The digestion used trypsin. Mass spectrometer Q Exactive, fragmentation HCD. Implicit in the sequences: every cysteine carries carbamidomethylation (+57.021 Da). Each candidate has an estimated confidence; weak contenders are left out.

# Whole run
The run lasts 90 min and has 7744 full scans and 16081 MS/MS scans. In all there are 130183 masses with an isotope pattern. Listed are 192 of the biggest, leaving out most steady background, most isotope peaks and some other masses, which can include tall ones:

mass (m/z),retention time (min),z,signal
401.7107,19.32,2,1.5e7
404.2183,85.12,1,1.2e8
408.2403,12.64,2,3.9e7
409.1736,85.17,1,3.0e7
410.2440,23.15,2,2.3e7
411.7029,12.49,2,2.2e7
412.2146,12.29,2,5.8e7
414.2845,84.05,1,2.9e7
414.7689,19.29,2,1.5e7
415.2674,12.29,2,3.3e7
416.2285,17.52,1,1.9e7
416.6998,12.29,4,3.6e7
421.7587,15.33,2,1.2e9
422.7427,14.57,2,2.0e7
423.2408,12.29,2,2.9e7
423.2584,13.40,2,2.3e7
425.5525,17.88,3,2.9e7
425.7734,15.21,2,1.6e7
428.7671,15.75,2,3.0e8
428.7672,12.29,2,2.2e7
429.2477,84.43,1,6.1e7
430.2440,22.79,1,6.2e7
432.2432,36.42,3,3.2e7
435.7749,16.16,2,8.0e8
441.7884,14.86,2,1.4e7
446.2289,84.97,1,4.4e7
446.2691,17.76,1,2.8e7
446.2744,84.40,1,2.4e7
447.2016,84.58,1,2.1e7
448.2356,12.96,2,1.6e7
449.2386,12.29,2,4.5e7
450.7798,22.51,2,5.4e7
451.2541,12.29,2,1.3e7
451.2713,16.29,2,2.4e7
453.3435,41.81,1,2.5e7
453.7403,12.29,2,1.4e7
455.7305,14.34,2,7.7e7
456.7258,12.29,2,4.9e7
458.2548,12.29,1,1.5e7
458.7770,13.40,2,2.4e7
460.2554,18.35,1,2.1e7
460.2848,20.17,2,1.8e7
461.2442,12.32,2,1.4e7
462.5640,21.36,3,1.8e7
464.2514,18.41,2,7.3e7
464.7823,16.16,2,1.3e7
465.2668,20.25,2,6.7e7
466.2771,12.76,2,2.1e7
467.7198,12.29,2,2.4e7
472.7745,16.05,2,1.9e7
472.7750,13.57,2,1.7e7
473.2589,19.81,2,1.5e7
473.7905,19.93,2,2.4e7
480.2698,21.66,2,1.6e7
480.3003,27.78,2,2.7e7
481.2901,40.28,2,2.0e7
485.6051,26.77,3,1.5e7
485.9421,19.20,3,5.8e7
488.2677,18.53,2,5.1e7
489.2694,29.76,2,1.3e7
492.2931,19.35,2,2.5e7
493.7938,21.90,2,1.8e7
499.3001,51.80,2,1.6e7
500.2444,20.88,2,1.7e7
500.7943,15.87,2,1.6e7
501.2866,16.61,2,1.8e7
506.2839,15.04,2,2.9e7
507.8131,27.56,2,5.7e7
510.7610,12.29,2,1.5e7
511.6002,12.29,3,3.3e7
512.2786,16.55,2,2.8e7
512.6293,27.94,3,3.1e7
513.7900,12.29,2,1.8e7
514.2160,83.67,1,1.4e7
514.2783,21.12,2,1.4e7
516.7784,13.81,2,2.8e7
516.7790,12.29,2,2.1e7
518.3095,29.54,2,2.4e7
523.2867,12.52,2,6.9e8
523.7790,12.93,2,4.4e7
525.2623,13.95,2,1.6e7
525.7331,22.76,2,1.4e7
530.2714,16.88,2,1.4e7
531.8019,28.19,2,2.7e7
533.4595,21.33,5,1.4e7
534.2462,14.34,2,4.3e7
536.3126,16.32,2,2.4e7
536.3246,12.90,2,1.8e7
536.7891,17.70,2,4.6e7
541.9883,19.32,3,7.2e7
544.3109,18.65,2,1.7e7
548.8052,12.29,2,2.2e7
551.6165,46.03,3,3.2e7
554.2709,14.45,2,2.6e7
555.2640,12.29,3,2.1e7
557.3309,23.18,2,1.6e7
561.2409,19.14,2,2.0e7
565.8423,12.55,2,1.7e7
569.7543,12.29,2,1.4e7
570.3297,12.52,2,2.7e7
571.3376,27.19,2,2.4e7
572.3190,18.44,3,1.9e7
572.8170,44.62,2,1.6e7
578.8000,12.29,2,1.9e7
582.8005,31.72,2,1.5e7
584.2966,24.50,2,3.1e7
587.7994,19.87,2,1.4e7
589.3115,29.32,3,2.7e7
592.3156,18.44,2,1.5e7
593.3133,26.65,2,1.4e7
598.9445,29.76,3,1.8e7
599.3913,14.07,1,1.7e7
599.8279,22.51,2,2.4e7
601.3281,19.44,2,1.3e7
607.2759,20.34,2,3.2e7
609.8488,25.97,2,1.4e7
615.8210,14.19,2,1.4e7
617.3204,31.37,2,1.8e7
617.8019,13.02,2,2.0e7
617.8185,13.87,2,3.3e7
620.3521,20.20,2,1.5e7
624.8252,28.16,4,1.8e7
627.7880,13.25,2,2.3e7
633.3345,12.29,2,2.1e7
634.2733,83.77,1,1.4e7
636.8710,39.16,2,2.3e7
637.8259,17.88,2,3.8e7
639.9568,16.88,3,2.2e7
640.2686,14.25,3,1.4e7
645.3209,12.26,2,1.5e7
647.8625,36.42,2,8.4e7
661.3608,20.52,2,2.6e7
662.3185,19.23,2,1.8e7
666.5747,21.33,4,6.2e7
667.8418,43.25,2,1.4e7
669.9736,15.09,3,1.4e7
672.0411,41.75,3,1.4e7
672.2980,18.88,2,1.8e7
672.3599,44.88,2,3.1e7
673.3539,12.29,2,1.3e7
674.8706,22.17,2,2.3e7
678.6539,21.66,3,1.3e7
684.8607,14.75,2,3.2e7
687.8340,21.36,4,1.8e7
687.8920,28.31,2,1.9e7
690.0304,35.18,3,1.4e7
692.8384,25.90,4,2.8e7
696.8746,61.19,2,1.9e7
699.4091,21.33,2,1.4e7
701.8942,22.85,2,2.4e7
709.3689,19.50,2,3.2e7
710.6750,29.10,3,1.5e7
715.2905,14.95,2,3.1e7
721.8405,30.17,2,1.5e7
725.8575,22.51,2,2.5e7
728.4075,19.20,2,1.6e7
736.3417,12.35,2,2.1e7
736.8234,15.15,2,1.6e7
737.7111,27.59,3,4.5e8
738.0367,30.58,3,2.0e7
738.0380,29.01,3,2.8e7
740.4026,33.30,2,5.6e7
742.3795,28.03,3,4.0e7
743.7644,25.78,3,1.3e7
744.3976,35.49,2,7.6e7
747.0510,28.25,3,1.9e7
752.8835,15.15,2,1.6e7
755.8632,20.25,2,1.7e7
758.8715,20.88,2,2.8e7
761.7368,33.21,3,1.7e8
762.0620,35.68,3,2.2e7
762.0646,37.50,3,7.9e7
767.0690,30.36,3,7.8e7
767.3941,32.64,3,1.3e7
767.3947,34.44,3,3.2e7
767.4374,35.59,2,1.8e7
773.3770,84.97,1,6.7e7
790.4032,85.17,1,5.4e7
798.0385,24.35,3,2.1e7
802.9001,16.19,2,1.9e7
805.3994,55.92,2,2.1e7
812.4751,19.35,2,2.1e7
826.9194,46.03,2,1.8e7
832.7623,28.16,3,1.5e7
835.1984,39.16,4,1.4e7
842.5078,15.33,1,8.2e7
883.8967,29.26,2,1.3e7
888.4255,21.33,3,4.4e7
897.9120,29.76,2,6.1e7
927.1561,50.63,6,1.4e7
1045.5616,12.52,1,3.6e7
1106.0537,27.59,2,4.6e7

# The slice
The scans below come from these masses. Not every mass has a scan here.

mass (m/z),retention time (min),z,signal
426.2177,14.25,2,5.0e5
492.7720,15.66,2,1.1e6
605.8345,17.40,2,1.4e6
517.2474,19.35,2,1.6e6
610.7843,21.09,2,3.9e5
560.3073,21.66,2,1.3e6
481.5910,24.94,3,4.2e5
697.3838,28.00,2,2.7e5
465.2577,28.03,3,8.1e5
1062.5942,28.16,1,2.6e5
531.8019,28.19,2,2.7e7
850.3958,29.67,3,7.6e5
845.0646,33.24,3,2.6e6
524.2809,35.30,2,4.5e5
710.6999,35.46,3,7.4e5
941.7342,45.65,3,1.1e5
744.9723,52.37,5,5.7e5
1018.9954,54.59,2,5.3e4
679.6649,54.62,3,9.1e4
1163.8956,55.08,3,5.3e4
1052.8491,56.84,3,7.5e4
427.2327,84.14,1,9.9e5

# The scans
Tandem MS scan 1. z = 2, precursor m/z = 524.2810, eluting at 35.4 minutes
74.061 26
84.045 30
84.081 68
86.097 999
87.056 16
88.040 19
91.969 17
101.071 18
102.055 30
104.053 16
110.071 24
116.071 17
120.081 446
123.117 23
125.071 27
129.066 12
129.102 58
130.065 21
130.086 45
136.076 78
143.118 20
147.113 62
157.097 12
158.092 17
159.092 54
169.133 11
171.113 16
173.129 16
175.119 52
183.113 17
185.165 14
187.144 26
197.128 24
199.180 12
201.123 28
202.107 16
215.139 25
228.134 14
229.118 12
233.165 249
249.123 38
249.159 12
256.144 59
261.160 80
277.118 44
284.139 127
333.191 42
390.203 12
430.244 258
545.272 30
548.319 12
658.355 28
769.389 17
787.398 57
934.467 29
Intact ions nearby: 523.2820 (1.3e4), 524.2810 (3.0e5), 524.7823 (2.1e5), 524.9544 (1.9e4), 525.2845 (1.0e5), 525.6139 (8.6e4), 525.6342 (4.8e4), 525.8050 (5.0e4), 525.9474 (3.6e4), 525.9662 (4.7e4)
Suggested sequence: IFEIDPWK
Estimated probability: 99%
Close rivals: n/a
Ions assigned: 147.113 = y1, 333.191 = y2, 430.244 = y3, 545.272 = y4, 658.355 = y5, 787.398 = y6, 934.467 = y7, 261.160 = b2, 390.203 = b3, 129.102 = y1-H2O, 130.086 = y1-NH3, 769.389 = y6-H2O, 233.165 = a2, 201.123 = int. ID-CO, 229.118 = int. ID, 249.123 = int. FE-CO, 256.144 = int. PW-CO, 277.118 = int. FE, 284.139 = int. PW, 84.045 = imm. E-H2O, 84.081 = imm. K-NH3, 86.097 = imm. L/I, 88.040 = imm. D, 102.055 = imm. E, 120.081 = imm. F, 159.092 = imm. W

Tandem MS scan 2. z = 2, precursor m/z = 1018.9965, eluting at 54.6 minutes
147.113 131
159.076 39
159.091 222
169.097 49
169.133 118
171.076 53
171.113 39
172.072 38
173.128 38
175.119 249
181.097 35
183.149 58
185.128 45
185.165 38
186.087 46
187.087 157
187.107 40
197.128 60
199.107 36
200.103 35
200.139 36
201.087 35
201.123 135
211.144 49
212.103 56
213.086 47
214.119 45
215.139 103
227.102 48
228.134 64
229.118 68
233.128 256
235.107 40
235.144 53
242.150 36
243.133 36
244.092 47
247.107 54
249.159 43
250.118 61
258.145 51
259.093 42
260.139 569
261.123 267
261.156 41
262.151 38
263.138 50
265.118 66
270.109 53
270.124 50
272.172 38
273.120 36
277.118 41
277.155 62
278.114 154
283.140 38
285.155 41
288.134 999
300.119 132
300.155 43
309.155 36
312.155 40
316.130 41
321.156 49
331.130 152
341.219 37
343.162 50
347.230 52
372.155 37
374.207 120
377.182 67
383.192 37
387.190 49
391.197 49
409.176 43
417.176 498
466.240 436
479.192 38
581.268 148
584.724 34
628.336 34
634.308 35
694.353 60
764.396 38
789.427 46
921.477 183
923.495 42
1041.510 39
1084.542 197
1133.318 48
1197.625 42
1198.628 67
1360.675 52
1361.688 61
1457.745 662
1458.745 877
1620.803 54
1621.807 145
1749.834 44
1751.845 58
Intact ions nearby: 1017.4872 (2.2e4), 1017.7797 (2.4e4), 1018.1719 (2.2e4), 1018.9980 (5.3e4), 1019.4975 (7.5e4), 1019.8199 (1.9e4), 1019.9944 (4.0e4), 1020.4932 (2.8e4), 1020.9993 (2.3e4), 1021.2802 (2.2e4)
Suggested sequence: TWEYPYLYNLIDQYR
Estimated probability: 99%
Close rivals: n/a
Ions assigned: 175.119 = y1, 466.240 = y3, 581.268 = y4, 694.353 = y5, 921.477 = y7, 1084.542 = y8, 1197.625 = y9, 1457.745 = y11, 1620.803 = y12, 1749.834 = y13, 288.134 = b2, 417.176 = b3, 321.156 = y2-NH3, 789.427 = y6-H2O, 270.124 = b2-H2O, 260.139 = a2, 200.139 = int. NL-CO, 201.123 = int. ID-CO, 228.134 = int. NL, 229.118 = int. ID, 233.128 = int. YP-CO, 244.092 = int. DQ, 249.159 = int. YL-CO, 250.118 = int. YN-CO, 261.123 = int. YP, 277.155 = int. YL, 278.114 = int. YN, 316.130 = int. WE, 341.219 = int. NLI, 374.207 = int. PYL, 391.197 = int. LYN, 479.192 = int. WEY, 764.396 = int. PYLYNL, 159.091 = imm. W, 1458.745 = y11 M+1

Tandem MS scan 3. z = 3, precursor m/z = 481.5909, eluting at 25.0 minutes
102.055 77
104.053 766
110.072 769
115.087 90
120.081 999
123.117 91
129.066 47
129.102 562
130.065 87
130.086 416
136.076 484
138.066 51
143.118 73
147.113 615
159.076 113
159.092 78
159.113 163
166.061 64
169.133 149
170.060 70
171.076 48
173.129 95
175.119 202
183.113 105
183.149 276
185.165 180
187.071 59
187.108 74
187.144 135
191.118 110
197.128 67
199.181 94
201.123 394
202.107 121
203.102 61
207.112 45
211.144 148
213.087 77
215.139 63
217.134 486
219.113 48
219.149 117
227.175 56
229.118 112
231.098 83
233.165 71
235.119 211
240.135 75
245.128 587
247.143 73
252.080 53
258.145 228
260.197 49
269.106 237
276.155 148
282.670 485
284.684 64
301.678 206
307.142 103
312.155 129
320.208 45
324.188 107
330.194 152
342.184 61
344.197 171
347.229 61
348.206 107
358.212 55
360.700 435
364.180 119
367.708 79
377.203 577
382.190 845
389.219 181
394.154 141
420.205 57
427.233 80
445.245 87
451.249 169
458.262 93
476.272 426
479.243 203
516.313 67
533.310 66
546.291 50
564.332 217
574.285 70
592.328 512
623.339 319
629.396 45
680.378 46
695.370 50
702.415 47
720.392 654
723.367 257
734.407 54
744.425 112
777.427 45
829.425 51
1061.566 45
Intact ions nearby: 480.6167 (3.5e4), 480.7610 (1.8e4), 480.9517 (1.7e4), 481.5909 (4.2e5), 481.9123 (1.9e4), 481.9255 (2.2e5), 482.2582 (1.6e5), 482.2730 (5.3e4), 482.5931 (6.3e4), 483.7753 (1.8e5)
Suggested sequence: LMHPIMPFVTEK
Estimated probability: 99%
Close rivals: n/a
Ions assigned: 147.113 = y1, 276.155 = y2, 377.203 = y3, 476.272 = y4, 623.339 = y5, 720.392 = y6, 360.700 = y6++, 1061.566 = y9, 245.128 = b2, 382.190 = b3, 479.243 = b4, 592.328 = b5, 723.367 = b6, 129.102 = y1-H2O, 130.086 = y1-NH3, 258.145 = y2-H2O, 458.262 = y4-H2O, 364.180 = b3-H2O, 217.134 = a2, 451.249 = a4, 564.332 = a5, 695.370 = a6, 173.129 = int. VT-CO, 183.113 = int. VT-H2O, 183.149 = int. PI-CO, 201.123 = int. VT, 203.102 = int. TE-CO, 211.144 = int. PI, 213.087 = int. TE-H2O, 219.149 = int. FV-CO, 231.098 = int. TE, 235.119 = int. HP, 247.143 = int. FV, 269.106 = int. MH, 342.184 = int. PIM, 344.197 = int. PFV, 445.245 = int. PFVT, 574.285 = int. PFVTE, 102.055 = imm. E, 104.053 = imm. M, 110.072 = imm. H, 120.081 = imm. F

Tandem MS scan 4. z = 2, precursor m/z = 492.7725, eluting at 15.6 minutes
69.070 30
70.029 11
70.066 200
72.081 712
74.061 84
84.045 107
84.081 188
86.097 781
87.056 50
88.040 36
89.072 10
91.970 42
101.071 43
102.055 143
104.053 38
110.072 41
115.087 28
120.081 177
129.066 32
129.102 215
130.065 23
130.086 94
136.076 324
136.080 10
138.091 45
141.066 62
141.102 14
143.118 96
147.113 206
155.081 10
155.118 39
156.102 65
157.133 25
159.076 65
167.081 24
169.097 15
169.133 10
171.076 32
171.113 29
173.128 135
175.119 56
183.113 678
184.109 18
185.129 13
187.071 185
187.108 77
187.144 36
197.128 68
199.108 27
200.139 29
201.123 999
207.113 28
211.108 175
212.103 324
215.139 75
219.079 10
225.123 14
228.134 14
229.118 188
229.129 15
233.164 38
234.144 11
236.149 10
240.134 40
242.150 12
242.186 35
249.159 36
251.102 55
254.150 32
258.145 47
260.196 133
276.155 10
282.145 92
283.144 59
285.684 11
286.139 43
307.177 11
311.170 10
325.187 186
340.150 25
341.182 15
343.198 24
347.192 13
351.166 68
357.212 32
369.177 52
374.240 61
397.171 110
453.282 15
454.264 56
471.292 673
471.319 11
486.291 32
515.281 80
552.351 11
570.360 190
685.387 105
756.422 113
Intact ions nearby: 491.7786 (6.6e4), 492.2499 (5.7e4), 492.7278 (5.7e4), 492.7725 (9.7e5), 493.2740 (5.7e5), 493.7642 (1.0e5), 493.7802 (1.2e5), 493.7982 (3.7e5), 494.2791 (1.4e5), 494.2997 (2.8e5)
Suggested sequence: EVADVPNLK
Estimated probability: 99%
Close rivals: n/a
Ions assigned: 147.113 = y1, 260.196 = y2, 374.240 = y3, 471.292 = y4, 236.149 = y4++, 570.360 = y5, 285.684 = y5++, 685.387 = y6, 343.198 = y6++, 756.422 = y7, 229.118 = b2, 129.102 = y1-H2O, 130.086 = y1-NH3, 242.186 = y2-H2O, 357.212 = y3-NH3, 453.282 = y4-H2O, 454.264 = y4-NH3, 211.108 = b2-H2O, 282.145 = b3-H2O, 397.171 = b4-H2O, 102.055 = a1, 201.123 = a2, 143.118 = int. VA-CO, 159.076 = int. AD-CO, 169.133 = int. VP-CO, 171.113 = int. VA, 184.109 = int. PN-CO, 187.071 = int. AD, 197.128 = int. VP, 200.139 = int. NL-CO, 212.103 = int. PN, 228.134 = int. NL, 286.139 = int. VAD, 311.170 = int. VPN, 325.187 = int. PNL, 70.066 = imm. P, 72.081 = imm. V, 84.045 = imm. E-H2O, 84.081 = imm. K-NH3, 86.097 = imm. L/I, 87.056 = imm. N, 88.040 = imm. D

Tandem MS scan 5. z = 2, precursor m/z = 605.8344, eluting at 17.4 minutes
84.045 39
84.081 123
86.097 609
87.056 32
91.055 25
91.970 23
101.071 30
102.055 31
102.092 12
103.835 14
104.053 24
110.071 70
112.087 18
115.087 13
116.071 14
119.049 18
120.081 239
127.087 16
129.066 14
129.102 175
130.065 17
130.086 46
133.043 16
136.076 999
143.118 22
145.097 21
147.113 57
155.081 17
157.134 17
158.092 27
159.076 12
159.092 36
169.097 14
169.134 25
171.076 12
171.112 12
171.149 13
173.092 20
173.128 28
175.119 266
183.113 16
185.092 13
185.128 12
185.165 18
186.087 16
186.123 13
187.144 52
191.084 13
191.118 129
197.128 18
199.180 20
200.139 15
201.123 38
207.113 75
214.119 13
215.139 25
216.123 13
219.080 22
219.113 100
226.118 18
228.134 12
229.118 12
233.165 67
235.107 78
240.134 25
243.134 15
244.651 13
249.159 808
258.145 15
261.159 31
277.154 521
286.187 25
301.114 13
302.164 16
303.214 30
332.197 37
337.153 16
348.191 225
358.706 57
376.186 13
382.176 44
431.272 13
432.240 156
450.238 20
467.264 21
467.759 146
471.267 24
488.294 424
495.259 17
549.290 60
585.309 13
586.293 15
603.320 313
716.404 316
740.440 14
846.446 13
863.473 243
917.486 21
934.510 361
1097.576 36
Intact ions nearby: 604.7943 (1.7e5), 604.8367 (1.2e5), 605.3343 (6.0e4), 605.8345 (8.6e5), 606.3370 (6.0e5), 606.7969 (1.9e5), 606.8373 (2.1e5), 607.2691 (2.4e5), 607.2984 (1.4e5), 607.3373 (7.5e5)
Suggested sequence: unidentified

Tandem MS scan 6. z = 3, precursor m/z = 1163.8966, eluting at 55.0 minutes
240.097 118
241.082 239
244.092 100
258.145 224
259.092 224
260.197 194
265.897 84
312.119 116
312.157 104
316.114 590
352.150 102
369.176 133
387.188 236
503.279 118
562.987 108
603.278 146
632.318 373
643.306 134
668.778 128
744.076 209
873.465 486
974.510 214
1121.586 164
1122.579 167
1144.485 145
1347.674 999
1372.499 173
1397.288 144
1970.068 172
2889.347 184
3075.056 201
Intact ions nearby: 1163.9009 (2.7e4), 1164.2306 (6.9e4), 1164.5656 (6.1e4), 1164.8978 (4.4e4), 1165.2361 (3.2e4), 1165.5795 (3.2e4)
Suggested sequence: SLGEEESQVFEAHLMILNDPEFTGAIENEIK
Estimated probability: 90%
Close rivals: n/a
Ions assigned: 260.197 = y2, 503.279 = y4, 632.318 = y5, 873.465 = y8, 974.510 = y9, 1121.586 = y10, 1347.674 = y12, 258.145 = b3, 387.188 = b4, 369.176 = b4-H2O, 241.082 = int. EE-H2O, 244.092 = int. EN, 259.092 = int. EE, 316.114 = int. GEE, 603.278 = int. PEFTGA

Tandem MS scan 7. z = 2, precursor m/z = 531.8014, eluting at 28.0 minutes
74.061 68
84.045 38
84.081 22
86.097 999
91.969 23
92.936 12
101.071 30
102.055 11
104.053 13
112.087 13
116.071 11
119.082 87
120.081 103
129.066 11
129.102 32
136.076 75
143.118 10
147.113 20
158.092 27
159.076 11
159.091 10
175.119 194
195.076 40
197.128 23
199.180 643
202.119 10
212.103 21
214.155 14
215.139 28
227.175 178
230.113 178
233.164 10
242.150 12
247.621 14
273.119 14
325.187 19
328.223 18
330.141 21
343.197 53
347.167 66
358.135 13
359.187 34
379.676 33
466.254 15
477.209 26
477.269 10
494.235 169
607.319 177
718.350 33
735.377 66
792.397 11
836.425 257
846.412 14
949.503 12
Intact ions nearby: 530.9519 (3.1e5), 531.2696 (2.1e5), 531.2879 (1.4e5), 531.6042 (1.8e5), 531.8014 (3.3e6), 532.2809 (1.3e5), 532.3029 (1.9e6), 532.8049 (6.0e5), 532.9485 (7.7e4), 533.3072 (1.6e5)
Suggested sequence: LITQLFGDR
Estimated probability: 99%
Close rivals: n/a
Ions assigned: 175.119 = y1, 347.167 = y3, 494.235 = y4, 247.621 = y4++, 607.319 = y5, 735.377 = y6, 836.425 = y7, 949.503 = y8, 227.175 = b2, 328.223 = b3, 158.092 = y1-NH3, 273.119 = y2-NH3, 330.141 = y3-NH3, 477.209 = y4-NH3, 718.350 = y6-NH3, 359.187 = y6-H2O++, 466.254 = y8-H2O++, 199.180 = a2, 197.128 = int. IT-H2O, 202.119 = int. TQ-CO, 212.103 = int. TQ-H2O, 214.155 = int. QL-CO, 215.139 = int. IT, 230.113 = int. TQ, 242.150 = int. QL, 325.187 = int. ITQ-H2O, 343.197 = int. ITQ, 74.061 = imm. T, 84.045 = imm. Q-NH3, 86.097 = imm. L/I, 101.071 = imm. Q, 112.087 = imm. R-NH3, 120.081 = imm. F

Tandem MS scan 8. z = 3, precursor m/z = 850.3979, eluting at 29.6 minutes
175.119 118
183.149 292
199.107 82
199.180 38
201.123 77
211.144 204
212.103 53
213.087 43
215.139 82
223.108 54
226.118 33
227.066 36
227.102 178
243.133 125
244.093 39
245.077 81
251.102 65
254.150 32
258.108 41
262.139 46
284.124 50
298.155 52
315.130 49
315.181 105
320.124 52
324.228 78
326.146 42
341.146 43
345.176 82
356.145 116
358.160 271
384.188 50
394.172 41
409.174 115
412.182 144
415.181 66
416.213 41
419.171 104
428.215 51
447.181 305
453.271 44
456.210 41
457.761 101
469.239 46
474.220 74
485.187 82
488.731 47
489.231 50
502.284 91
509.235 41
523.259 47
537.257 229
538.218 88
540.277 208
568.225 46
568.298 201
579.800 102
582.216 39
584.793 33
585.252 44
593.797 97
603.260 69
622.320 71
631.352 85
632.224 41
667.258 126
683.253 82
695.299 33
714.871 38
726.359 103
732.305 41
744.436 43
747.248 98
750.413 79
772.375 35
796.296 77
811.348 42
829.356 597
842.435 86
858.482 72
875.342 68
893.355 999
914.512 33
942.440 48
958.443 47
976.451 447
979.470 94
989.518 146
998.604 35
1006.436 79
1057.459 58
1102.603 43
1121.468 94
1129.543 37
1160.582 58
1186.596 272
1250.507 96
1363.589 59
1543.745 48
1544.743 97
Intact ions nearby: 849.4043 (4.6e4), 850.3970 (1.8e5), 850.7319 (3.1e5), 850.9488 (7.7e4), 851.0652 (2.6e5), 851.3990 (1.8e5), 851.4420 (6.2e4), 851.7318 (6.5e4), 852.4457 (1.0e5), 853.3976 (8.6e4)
Suggested sequence: YSWKPEGGAPIIEDIPEEEM[Oxidation]DK
Estimated probability: 99%
Close rivals: n/a
Ions assigned: 262.139 = y2, 409.174 = y3, 538.218 = y4, 667.258 = y5, 796.296 = y6, 893.355 = y7, 447.181 = y7++, 1006.436 = y8, 1121.468 = y9, 1250.507 = y10, 1363.589 = y11, 251.102 = b2, 976.451 = b9, 488.731 = b9++, 537.257 = b10++, 1186.596 = b11, 593.797 = b11++, 1543.745 = b14, 772.375 = b14++, 345.176 = y3-CH4SO, 474.220 = y4-CH4SO, 603.260 = y5-CH4SO, 732.305 = y6-CH4SO, 829.356 = y7-CH4SO, 875.342 = y7-H2O, 415.181 = y7-CH4SO++, 942.440 = y8-CH4SO, 419.171 = b3-H2O, 958.443 = b9-H2O, 584.793 = b11-H2O++, 223.108 = a2, 226.118 = int. GAP, 244.093 = int. EGG, 284.124 = int. PEG, 315.130 = int. EGGA, 324.228 = int. PII, 341.146 = int. PEGG, 356.145 = int. PEE, 358.160 = int. IED, 412.182 = int. PEGGA, 453.271 = int. PIIE, 485.187 = int. PEEE, 509.235 = int. PEGGAP, 568.298 = int. PIIED, 632.224 = int. PEEEM[Oxidation], 747.248 = int. PEEEM[Oxidation]D, 489.231 = b9++ M+1

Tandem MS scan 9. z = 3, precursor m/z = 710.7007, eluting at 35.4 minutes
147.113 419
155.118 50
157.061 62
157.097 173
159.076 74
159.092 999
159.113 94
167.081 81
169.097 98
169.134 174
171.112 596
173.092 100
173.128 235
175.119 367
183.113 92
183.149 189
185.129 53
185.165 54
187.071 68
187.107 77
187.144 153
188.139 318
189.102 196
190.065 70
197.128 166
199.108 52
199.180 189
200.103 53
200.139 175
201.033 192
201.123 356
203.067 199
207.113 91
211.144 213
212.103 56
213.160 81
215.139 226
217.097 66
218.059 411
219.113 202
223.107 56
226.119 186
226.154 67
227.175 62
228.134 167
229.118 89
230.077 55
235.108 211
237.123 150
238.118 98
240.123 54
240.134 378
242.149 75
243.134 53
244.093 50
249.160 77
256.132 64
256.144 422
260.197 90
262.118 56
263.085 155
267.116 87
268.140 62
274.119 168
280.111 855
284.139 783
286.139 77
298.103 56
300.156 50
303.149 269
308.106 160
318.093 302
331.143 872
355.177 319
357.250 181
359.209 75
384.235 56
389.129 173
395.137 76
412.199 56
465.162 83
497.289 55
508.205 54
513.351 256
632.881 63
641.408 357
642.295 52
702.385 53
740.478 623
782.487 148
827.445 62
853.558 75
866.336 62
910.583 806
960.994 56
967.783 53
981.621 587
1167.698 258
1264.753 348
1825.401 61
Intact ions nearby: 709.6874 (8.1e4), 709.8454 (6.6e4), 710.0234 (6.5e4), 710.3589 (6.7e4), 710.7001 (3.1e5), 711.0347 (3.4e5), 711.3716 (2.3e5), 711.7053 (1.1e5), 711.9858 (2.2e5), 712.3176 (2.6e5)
Suggested sequence: LGCFSDDAPWAGIVQRPLK
Estimated probability: 99%
Close rivals: n/a
Ions assigned: 147.113 = y1, 260.197 = y2, 357.250 = y3, 513.351 = y4, 641.408 = y5, 740.478 = y6, 853.558 = y7, 910.583 = y8, 981.621 = y9, 1167.698 = y10, 1264.753 = y11, 632.881 = y11++, 171.112 = b2, 331.143 = b3, 866.336 = b8, 303.149 = a3, 242.149 = int. AGI, 318.093 = int. SDD, 355.177 = int. APW, 384.235 = int. VQR, 389.129 = int. SDDA, 395.137 = int. CFS, 412.199 = int. PWAG, 465.162 = int. FSDD, 159.092 = imm. W

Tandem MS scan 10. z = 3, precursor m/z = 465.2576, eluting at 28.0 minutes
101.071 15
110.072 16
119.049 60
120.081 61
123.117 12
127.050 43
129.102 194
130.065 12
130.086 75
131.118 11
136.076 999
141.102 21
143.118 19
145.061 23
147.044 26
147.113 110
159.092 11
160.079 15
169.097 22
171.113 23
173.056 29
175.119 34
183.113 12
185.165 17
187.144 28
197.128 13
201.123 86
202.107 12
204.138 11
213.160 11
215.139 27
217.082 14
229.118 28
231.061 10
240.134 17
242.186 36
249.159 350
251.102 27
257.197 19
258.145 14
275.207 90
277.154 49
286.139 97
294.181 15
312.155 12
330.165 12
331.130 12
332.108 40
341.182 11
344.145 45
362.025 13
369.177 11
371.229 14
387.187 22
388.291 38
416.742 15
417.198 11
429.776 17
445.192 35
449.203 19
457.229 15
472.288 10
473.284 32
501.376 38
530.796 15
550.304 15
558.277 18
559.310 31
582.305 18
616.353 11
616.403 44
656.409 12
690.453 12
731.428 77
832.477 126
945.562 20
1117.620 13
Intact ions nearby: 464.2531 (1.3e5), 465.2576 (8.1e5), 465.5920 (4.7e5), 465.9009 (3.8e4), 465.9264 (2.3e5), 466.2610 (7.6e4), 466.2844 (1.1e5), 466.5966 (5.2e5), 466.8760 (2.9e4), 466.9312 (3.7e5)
Suggested sequence: YLGDLTDDLLKK
Estimated probability: 99%
Close rivals: n/a
Ions assigned: 147.113 = y1, 275.207 = y2, 388.291 = y3, 501.376 = y4, 616.403 = y5, 731.428 = y6, 832.477 = y7, 416.742 = y7++, 945.562 = y8, 473.284 = y8++, 530.796 = y9++, 559.310 = y10++, 277.154 = b2, 449.203 = b4, 129.102 = y1-H2O, 130.086 = y1-NH3, 257.197 = y2-H2O, 550.304 = y10-H2O++, 249.159 = a2, 143.118 = int. LG-CO, 145.061 = int. GD-CO, 171.113 = int. LG, 173.056 = int. GD, 187.144 = int. LT-CO, 197.128 = int. LT-H2O, 201.123 = int. DL-CO, 215.139 = int. LT, 217.082 = int. TD, 229.118 = int. DL, 231.061 = int. DD, 242.186 = int. LK, 286.139 = int. LGD, 312.155 = int. DLT-H2O, 330.165 = int. DLT, 332.108 = int. TDD, 344.145 = int. DDL, 387.187 = int. GDLT, 445.192 = int. DLTD, 457.229 = int. DDLL, 136.076 = imm. Y

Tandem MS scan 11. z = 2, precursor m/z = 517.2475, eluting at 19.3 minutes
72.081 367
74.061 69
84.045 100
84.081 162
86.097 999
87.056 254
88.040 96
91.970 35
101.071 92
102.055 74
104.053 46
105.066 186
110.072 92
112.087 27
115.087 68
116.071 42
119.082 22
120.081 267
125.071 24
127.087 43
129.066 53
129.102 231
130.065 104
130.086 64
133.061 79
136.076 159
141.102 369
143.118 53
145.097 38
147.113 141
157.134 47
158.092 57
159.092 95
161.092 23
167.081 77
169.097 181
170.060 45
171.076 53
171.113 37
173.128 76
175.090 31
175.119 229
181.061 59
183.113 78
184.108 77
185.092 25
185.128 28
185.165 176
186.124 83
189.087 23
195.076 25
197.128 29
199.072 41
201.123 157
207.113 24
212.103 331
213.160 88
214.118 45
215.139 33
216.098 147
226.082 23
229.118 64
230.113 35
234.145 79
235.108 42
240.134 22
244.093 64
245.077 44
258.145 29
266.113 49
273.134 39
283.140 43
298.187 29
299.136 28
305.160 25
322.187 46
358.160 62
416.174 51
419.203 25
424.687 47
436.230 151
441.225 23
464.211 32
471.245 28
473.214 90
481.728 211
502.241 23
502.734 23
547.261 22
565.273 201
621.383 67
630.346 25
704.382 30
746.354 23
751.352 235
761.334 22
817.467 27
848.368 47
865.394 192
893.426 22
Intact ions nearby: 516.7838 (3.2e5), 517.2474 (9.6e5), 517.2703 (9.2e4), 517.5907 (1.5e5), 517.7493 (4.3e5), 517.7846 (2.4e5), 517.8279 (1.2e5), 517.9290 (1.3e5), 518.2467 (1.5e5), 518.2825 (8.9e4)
Suggested sequence: APNWENFR
Estimated probability: 98%
Close rivals: n/a
Ions assigned: 175.119 = y1, 322.187 = y2, 436.230 = y3, 565.273 = y4, 751.352 = y5, 865.394 = y6, 481.728 = y7++, 169.097 = b2, 283.140 = b3, 158.092 = y1-NH3, 305.160 = y2-NH3, 419.203 = y3-NH3, 547.261 = y4-H2O, 848.368 = y6-NH3, 424.687 = y6-NH3++, 473.214 = y7-NH3++, 266.113 = b3-NH3, 141.102 = a2, 84.045 = imm. E-H2O, 87.056 = imm. N, 102.055 = imm. E, 112.087 = imm. R-NH3, 120.081 = imm. F, 159.092 = imm. W

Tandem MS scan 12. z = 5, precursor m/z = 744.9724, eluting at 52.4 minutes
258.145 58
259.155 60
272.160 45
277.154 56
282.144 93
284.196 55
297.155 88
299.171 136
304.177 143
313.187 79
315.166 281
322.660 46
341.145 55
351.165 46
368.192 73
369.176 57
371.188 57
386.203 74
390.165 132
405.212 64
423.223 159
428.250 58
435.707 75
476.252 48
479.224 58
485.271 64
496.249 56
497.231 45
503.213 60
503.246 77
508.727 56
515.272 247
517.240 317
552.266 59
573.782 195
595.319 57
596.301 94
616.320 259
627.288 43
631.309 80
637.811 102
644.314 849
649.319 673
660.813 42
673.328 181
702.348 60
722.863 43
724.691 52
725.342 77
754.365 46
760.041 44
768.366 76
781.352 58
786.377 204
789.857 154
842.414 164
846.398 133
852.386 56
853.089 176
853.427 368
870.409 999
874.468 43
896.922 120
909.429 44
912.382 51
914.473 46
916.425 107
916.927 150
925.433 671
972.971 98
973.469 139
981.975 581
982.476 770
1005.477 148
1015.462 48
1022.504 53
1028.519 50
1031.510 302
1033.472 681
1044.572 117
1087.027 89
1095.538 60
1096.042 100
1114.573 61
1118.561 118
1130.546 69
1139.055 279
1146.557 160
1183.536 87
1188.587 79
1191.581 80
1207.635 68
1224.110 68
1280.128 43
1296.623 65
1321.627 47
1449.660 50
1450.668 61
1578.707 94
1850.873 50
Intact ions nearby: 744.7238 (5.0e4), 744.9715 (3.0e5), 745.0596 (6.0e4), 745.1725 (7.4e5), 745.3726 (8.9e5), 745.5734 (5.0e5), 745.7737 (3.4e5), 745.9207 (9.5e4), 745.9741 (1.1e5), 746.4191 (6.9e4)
Suggested sequence: RFPNEPEYIQAVSQVLGTIEEEYNKHPEFEK
Estimated probability: 99%
Close rivals: n/a
Ions assigned: 423.223 = y3, 552.266 = y4, 649.319 = y5, 786.377 = y6, 914.473 = y7, 1028.519 = y8, 1191.581 = y9, 660.813 = y10++, 1449.660 = y11, 725.342 = y11++, 1578.707 = y12, 789.857 = y12++, 846.398 = y13++, 896.922 = y14++, 925.433 = y15++, 981.975 = y16++, 1031.510 = y17++, 1095.538 = y18++, 1139.055 = y19++, 1188.587 = y20++, 1224.110 = y21++, 304.177 = b2, 515.272 = b4, 644.314 = b5, 322.660 = b5++, 371.188 = b6++, 870.409 = b7, 435.707 = b7++, 1033.472 = b8, 517.240 = b8++, 1146.557 = b9, 573.782 = b9++, 637.811 = b10++, 673.328 = b11++, 722.863 = b12++, 258.145 = y2-H2O, 405.212 = y3-H2O, 631.309 = y5-H2O, 768.366 = y6-H2O, 916.425 = y15-H2O++, 916.927 = y15-NH3++, 972.971 = y16-H2O++, 973.469 = y16-NH3++, 1022.504 = y17-H2O++, 1087.027 = y18-NH3++, 1130.546 = y19-NH3++, 627.288 = b5-NH3, 1015.462 = b8-H2O, 508.727 = b8-NH3++, 616.320 = a5, 842.414 = a7, 1005.477 = a8, 1118.561 = a9, 272.160 = int. LGT, 277.154 = int. YI, 297.155 = int. VSQ-H2O, 299.171 = int. QAV, 313.187 = int. IQA, 315.166 = int. VSQ, 341.145 = int. PNE, 386.203 = int. QAVS, 390.165 = int. PEY, 428.250 = int. SQVL, 476.252 = int. YIQA, 503.213 = int. PEFE, 503.246 = int. PEYI, 702.348 = int. PEYIQA, 982.476 = y16++ M+1, 1096.042 = y18++ M+1, 1450.668 = y11 M+1

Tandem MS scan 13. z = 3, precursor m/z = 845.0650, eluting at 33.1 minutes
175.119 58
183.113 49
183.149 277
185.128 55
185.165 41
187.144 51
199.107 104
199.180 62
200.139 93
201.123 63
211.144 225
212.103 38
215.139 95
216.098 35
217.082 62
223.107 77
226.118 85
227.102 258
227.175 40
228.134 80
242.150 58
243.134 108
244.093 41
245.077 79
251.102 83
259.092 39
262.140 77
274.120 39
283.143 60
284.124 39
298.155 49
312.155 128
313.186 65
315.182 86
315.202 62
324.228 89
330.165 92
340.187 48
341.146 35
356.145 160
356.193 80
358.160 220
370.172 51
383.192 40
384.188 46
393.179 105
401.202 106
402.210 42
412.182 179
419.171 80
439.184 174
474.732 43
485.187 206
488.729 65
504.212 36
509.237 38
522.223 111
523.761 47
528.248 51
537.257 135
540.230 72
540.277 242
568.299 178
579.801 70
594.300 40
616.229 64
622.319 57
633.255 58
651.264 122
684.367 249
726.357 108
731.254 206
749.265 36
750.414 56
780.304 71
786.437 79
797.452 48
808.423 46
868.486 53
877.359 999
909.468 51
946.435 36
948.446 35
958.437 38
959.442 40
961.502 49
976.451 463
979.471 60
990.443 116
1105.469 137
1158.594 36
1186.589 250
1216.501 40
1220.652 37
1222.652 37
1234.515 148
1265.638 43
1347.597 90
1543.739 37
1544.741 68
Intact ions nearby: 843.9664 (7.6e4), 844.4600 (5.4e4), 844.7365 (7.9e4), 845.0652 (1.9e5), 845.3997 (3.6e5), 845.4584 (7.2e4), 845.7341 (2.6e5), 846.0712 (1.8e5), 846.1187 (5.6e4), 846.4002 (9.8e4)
Compared with scan 8, the neutral mass is about 16.00 Da lighter. Shared peaks include scan 8's b2, b9, b9++, b10++, b11, b14 and y2. Shifted by that mass: that scan's y3 to 393.179, y4 to 522.223, y5 to 651.264, y6 to 780.304, y7 to 877.359.
Suggested sequence: YSWKPEGGAPIIEDIPEEEMDK
Estimated probability: 99%
Close rivals: n/a
Ions assigned: 262.140 = y2, 393.179 = y3, 522.223 = y4, 651.264 = y5, 780.304 = y6, 877.359 = y7, 439.184 = y7++, 990.443 = y8, 1105.469 = y9, 1234.515 = y10, 1347.597 = y11, 251.102 = b2, 283.143 = b4++, 976.451 = b9, 488.729 = b9++, 537.257 = b10++, 1186.589 = b11, 1543.739 = b14, 504.212 = y4-H2O, 633.255 = y5-H2O, 1216.501 = y10-H2O, 419.171 = b3-H2O, 958.437 = b9-H2O, 528.248 = b10-H2O++, 223.107 = a2, 1158.594 = a11, 226.118 = int. GAP, 244.093 = int. EGG, 284.124 = int. PEG, 324.228 = int. PII, 340.187 = int. IPE, 341.146 = int. PEGG, 356.145 = int. PEE, 358.160 = int. IED, 402.210 = int. SWK, 412.182 = int. PEGGA, 485.187 = int. PEEE, 509.237 = int. PEGGAP, 568.299 = int. PIIED, 616.229 = int. PEEEM, 731.254 = int. PEEEMD, 959.442 = b9-H2O M+1, 1544.741 = b14 M+1

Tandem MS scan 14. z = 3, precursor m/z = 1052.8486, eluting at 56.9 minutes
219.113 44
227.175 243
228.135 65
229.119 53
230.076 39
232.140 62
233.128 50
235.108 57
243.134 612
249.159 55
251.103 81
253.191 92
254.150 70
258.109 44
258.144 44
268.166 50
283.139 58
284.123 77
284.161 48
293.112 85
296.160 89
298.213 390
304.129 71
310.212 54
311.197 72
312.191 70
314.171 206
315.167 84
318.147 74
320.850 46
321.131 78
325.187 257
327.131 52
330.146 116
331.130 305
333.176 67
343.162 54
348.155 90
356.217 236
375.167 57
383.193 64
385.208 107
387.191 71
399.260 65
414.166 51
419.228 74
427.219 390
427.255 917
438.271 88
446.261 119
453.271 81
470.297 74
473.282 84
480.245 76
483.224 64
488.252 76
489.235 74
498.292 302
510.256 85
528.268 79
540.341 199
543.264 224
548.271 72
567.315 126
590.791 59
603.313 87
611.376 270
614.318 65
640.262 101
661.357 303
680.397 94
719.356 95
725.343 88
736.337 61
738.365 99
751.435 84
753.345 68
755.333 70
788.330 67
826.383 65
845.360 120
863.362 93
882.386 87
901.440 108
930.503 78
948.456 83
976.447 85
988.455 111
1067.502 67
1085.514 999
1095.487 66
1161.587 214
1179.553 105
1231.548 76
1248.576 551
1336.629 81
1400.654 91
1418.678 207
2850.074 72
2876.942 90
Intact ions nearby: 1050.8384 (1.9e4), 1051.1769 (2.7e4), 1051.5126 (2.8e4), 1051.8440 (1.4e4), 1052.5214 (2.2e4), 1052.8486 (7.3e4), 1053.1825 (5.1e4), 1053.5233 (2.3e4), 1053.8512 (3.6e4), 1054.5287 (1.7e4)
Suggested sequence: AIIEIAYSAPLTDTMM[Oxidation]GIYPSYYELEGK as its M+1 isotope
Estimated probability: 50%
Close rivals: AIIEIAYSAPLTDTM[Oxidation]MGIYPSYYELEGK as its M+1 isotope (40%)
Localization is not certain.
Ions assigned under the best match: 333.176 = y3, 446.261 = y4, 738.365 = y6, 901.440 = y7, 988.455 = y8, 1085.514 = y9, 543.264 = y9++, 1248.576 = y10, 1418.678 = y12, 298.213 = b3, 427.255 = b4, 540.341 = b5, 611.376 = b6, 315.167 = y3-H2O, 1067.502 = y9-H2O, 1231.548 = y10-NH3, 399.260 = a4, 296.160 = int. EIA-H2O, 312.191 = int. PLT, 314.171 = int. EIA, 318.147 = int. M[Oxidation]GI, 330.146 = int. YPS-H2O, 348.155 = int. YPS, 356.217 = int. IIE, 414.166 = int. SYY, 427.219 = int. PLTD, 528.268 = int. PLTDT, 640.262 = int. PSYYE, 753.345 = int. PSYYEL

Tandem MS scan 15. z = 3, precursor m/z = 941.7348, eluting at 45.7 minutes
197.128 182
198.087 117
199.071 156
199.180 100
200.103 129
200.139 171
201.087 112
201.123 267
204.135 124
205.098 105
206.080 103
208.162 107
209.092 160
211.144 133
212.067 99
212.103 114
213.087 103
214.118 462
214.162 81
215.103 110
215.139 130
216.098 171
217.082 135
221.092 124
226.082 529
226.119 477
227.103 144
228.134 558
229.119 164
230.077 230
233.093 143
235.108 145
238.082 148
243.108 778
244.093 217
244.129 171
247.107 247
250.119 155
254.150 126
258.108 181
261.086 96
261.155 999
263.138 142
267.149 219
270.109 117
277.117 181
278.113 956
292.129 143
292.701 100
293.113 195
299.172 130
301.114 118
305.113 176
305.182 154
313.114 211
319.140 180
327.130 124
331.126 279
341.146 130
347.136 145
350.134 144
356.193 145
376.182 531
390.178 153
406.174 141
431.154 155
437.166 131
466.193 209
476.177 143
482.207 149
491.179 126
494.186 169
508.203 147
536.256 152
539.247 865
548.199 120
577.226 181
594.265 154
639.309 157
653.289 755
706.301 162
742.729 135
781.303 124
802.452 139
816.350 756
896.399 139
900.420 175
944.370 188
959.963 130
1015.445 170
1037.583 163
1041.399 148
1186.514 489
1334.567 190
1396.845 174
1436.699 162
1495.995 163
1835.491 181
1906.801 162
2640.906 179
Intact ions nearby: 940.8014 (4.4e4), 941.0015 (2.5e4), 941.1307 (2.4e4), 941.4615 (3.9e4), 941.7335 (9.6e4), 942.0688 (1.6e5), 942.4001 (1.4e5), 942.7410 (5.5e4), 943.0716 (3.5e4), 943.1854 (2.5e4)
Suggested sequence: DASGYESAYNVEGFFGNAQYNYDNK
Estimated probability: 90%
Close rivals: n/a
Ions assigned: 261.155 = y2, 376.182 = y3, 539.247 = y4, 653.289 = y5, 816.350 = y6, 1015.445 = y8, 1186.514 = y10, 331.126 = b4, 494.186 = b5, 781.303 = b8, 944.370 = b9, 244.129 = y2-NH3, 313.114 = b4-H2O, 476.177 = b5-H2O, 466.193 = a5, 198.087 = int. ASG-H2O, 216.098 = int. ASG, 243.108 = int. GNA, 319.140 = int. FGN, 350.134 = int. GYE, 390.178 = int. FGNA, 406.174 = int. QYN, 437.166 = int. SGYE

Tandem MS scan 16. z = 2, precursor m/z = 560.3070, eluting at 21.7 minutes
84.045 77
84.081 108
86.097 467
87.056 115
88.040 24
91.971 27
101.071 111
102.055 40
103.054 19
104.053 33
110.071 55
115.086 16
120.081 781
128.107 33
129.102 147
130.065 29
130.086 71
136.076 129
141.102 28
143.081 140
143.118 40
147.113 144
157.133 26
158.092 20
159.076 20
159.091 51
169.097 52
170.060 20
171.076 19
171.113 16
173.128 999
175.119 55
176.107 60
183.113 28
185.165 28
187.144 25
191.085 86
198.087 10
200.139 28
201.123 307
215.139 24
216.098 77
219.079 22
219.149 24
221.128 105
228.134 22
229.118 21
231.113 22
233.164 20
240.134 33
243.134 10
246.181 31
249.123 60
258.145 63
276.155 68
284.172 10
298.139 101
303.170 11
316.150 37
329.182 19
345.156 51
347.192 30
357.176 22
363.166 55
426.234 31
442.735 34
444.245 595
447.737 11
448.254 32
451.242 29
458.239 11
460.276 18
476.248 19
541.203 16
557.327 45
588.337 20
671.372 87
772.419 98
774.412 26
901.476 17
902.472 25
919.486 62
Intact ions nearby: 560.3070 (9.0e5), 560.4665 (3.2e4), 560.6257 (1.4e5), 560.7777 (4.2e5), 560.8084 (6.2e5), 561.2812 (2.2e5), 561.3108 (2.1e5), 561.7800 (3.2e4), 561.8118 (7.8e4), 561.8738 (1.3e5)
Suggested sequence: SLFTNIPAEK
Estimated probability: 99%
Close rivals: n/a
Ions assigned: 147.113 = y1, 276.155 = y2, 347.192 = y3, 444.245 = y4, 557.327 = y5, 671.372 = y6, 772.419 = y7, 919.486 = y8, 201.123 = b2, 129.102 = y1-H2O, 130.086 = y1-NH3, 258.145 = y2-H2O, 329.182 = y3-H2O, 426.234 = y4-H2O, 901.476 = y8-H2O, 451.242 = y8-H2O++, 183.113 = b2-H2O, 173.128 = a2, 141.102 = int. PA-CO, 169.097 = int. PA, 198.087 = int. TN-H2O, 200.139 = int. NI-CO, 216.098 = int. TN, 221.128 = int. FT-CO, 228.134 = int. NI, 231.113 = int. FT-H2O, 249.123 = int. FT, 298.139 = int. PAE, 345.156 = int. FTN-H2O, 363.166 = int. FTN, 476.248 = int. LFTN, 84.045 = imm. E-H2O, 84.081 = imm. K-NH3, 86.097 = imm. L/I, 87.056 = imm. N, 102.055 = imm. E, 120.081 = imm. F

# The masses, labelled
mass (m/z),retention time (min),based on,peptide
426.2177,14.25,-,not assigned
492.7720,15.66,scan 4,EVADVPNLK
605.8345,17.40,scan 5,not assigned
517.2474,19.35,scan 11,APNWENFR
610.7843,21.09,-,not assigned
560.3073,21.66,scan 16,SLFTNIPAEK
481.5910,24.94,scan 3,LMHPIMPFVTEK
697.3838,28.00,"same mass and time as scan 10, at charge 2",YLGDLTDDLLKK
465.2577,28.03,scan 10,YLGDLTDDLLKK
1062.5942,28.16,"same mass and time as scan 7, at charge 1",LITQLFGDR
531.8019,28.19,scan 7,LITQLFGDR
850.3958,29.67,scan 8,YSWKPEGGAPIIEDIPEEEM[Oxidation]DK
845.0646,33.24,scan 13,YSWKPEGGAPIIEDIPEEEMDK
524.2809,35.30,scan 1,IFEIDPWK
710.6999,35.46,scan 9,LGCFSDDAPWAGIVQRPLK
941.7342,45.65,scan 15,DASGYESAYNVEGFFGNAQYNYDNK
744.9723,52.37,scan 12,RFPNEPEYIQAVSQVLGTIEEEYNKHPEFEK
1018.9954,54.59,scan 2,TWEYPYLYNLIDQYR
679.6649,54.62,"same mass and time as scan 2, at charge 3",TWEYPYLYNLIDQYR
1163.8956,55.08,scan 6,SLGEEESQVFEAHLMILNDPEFTGAIENEIK
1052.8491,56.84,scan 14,AIIEIAYSAPLTDTMM[Oxidation]GIYPSYYELEGK as its M+1 isotope (site uncertain)
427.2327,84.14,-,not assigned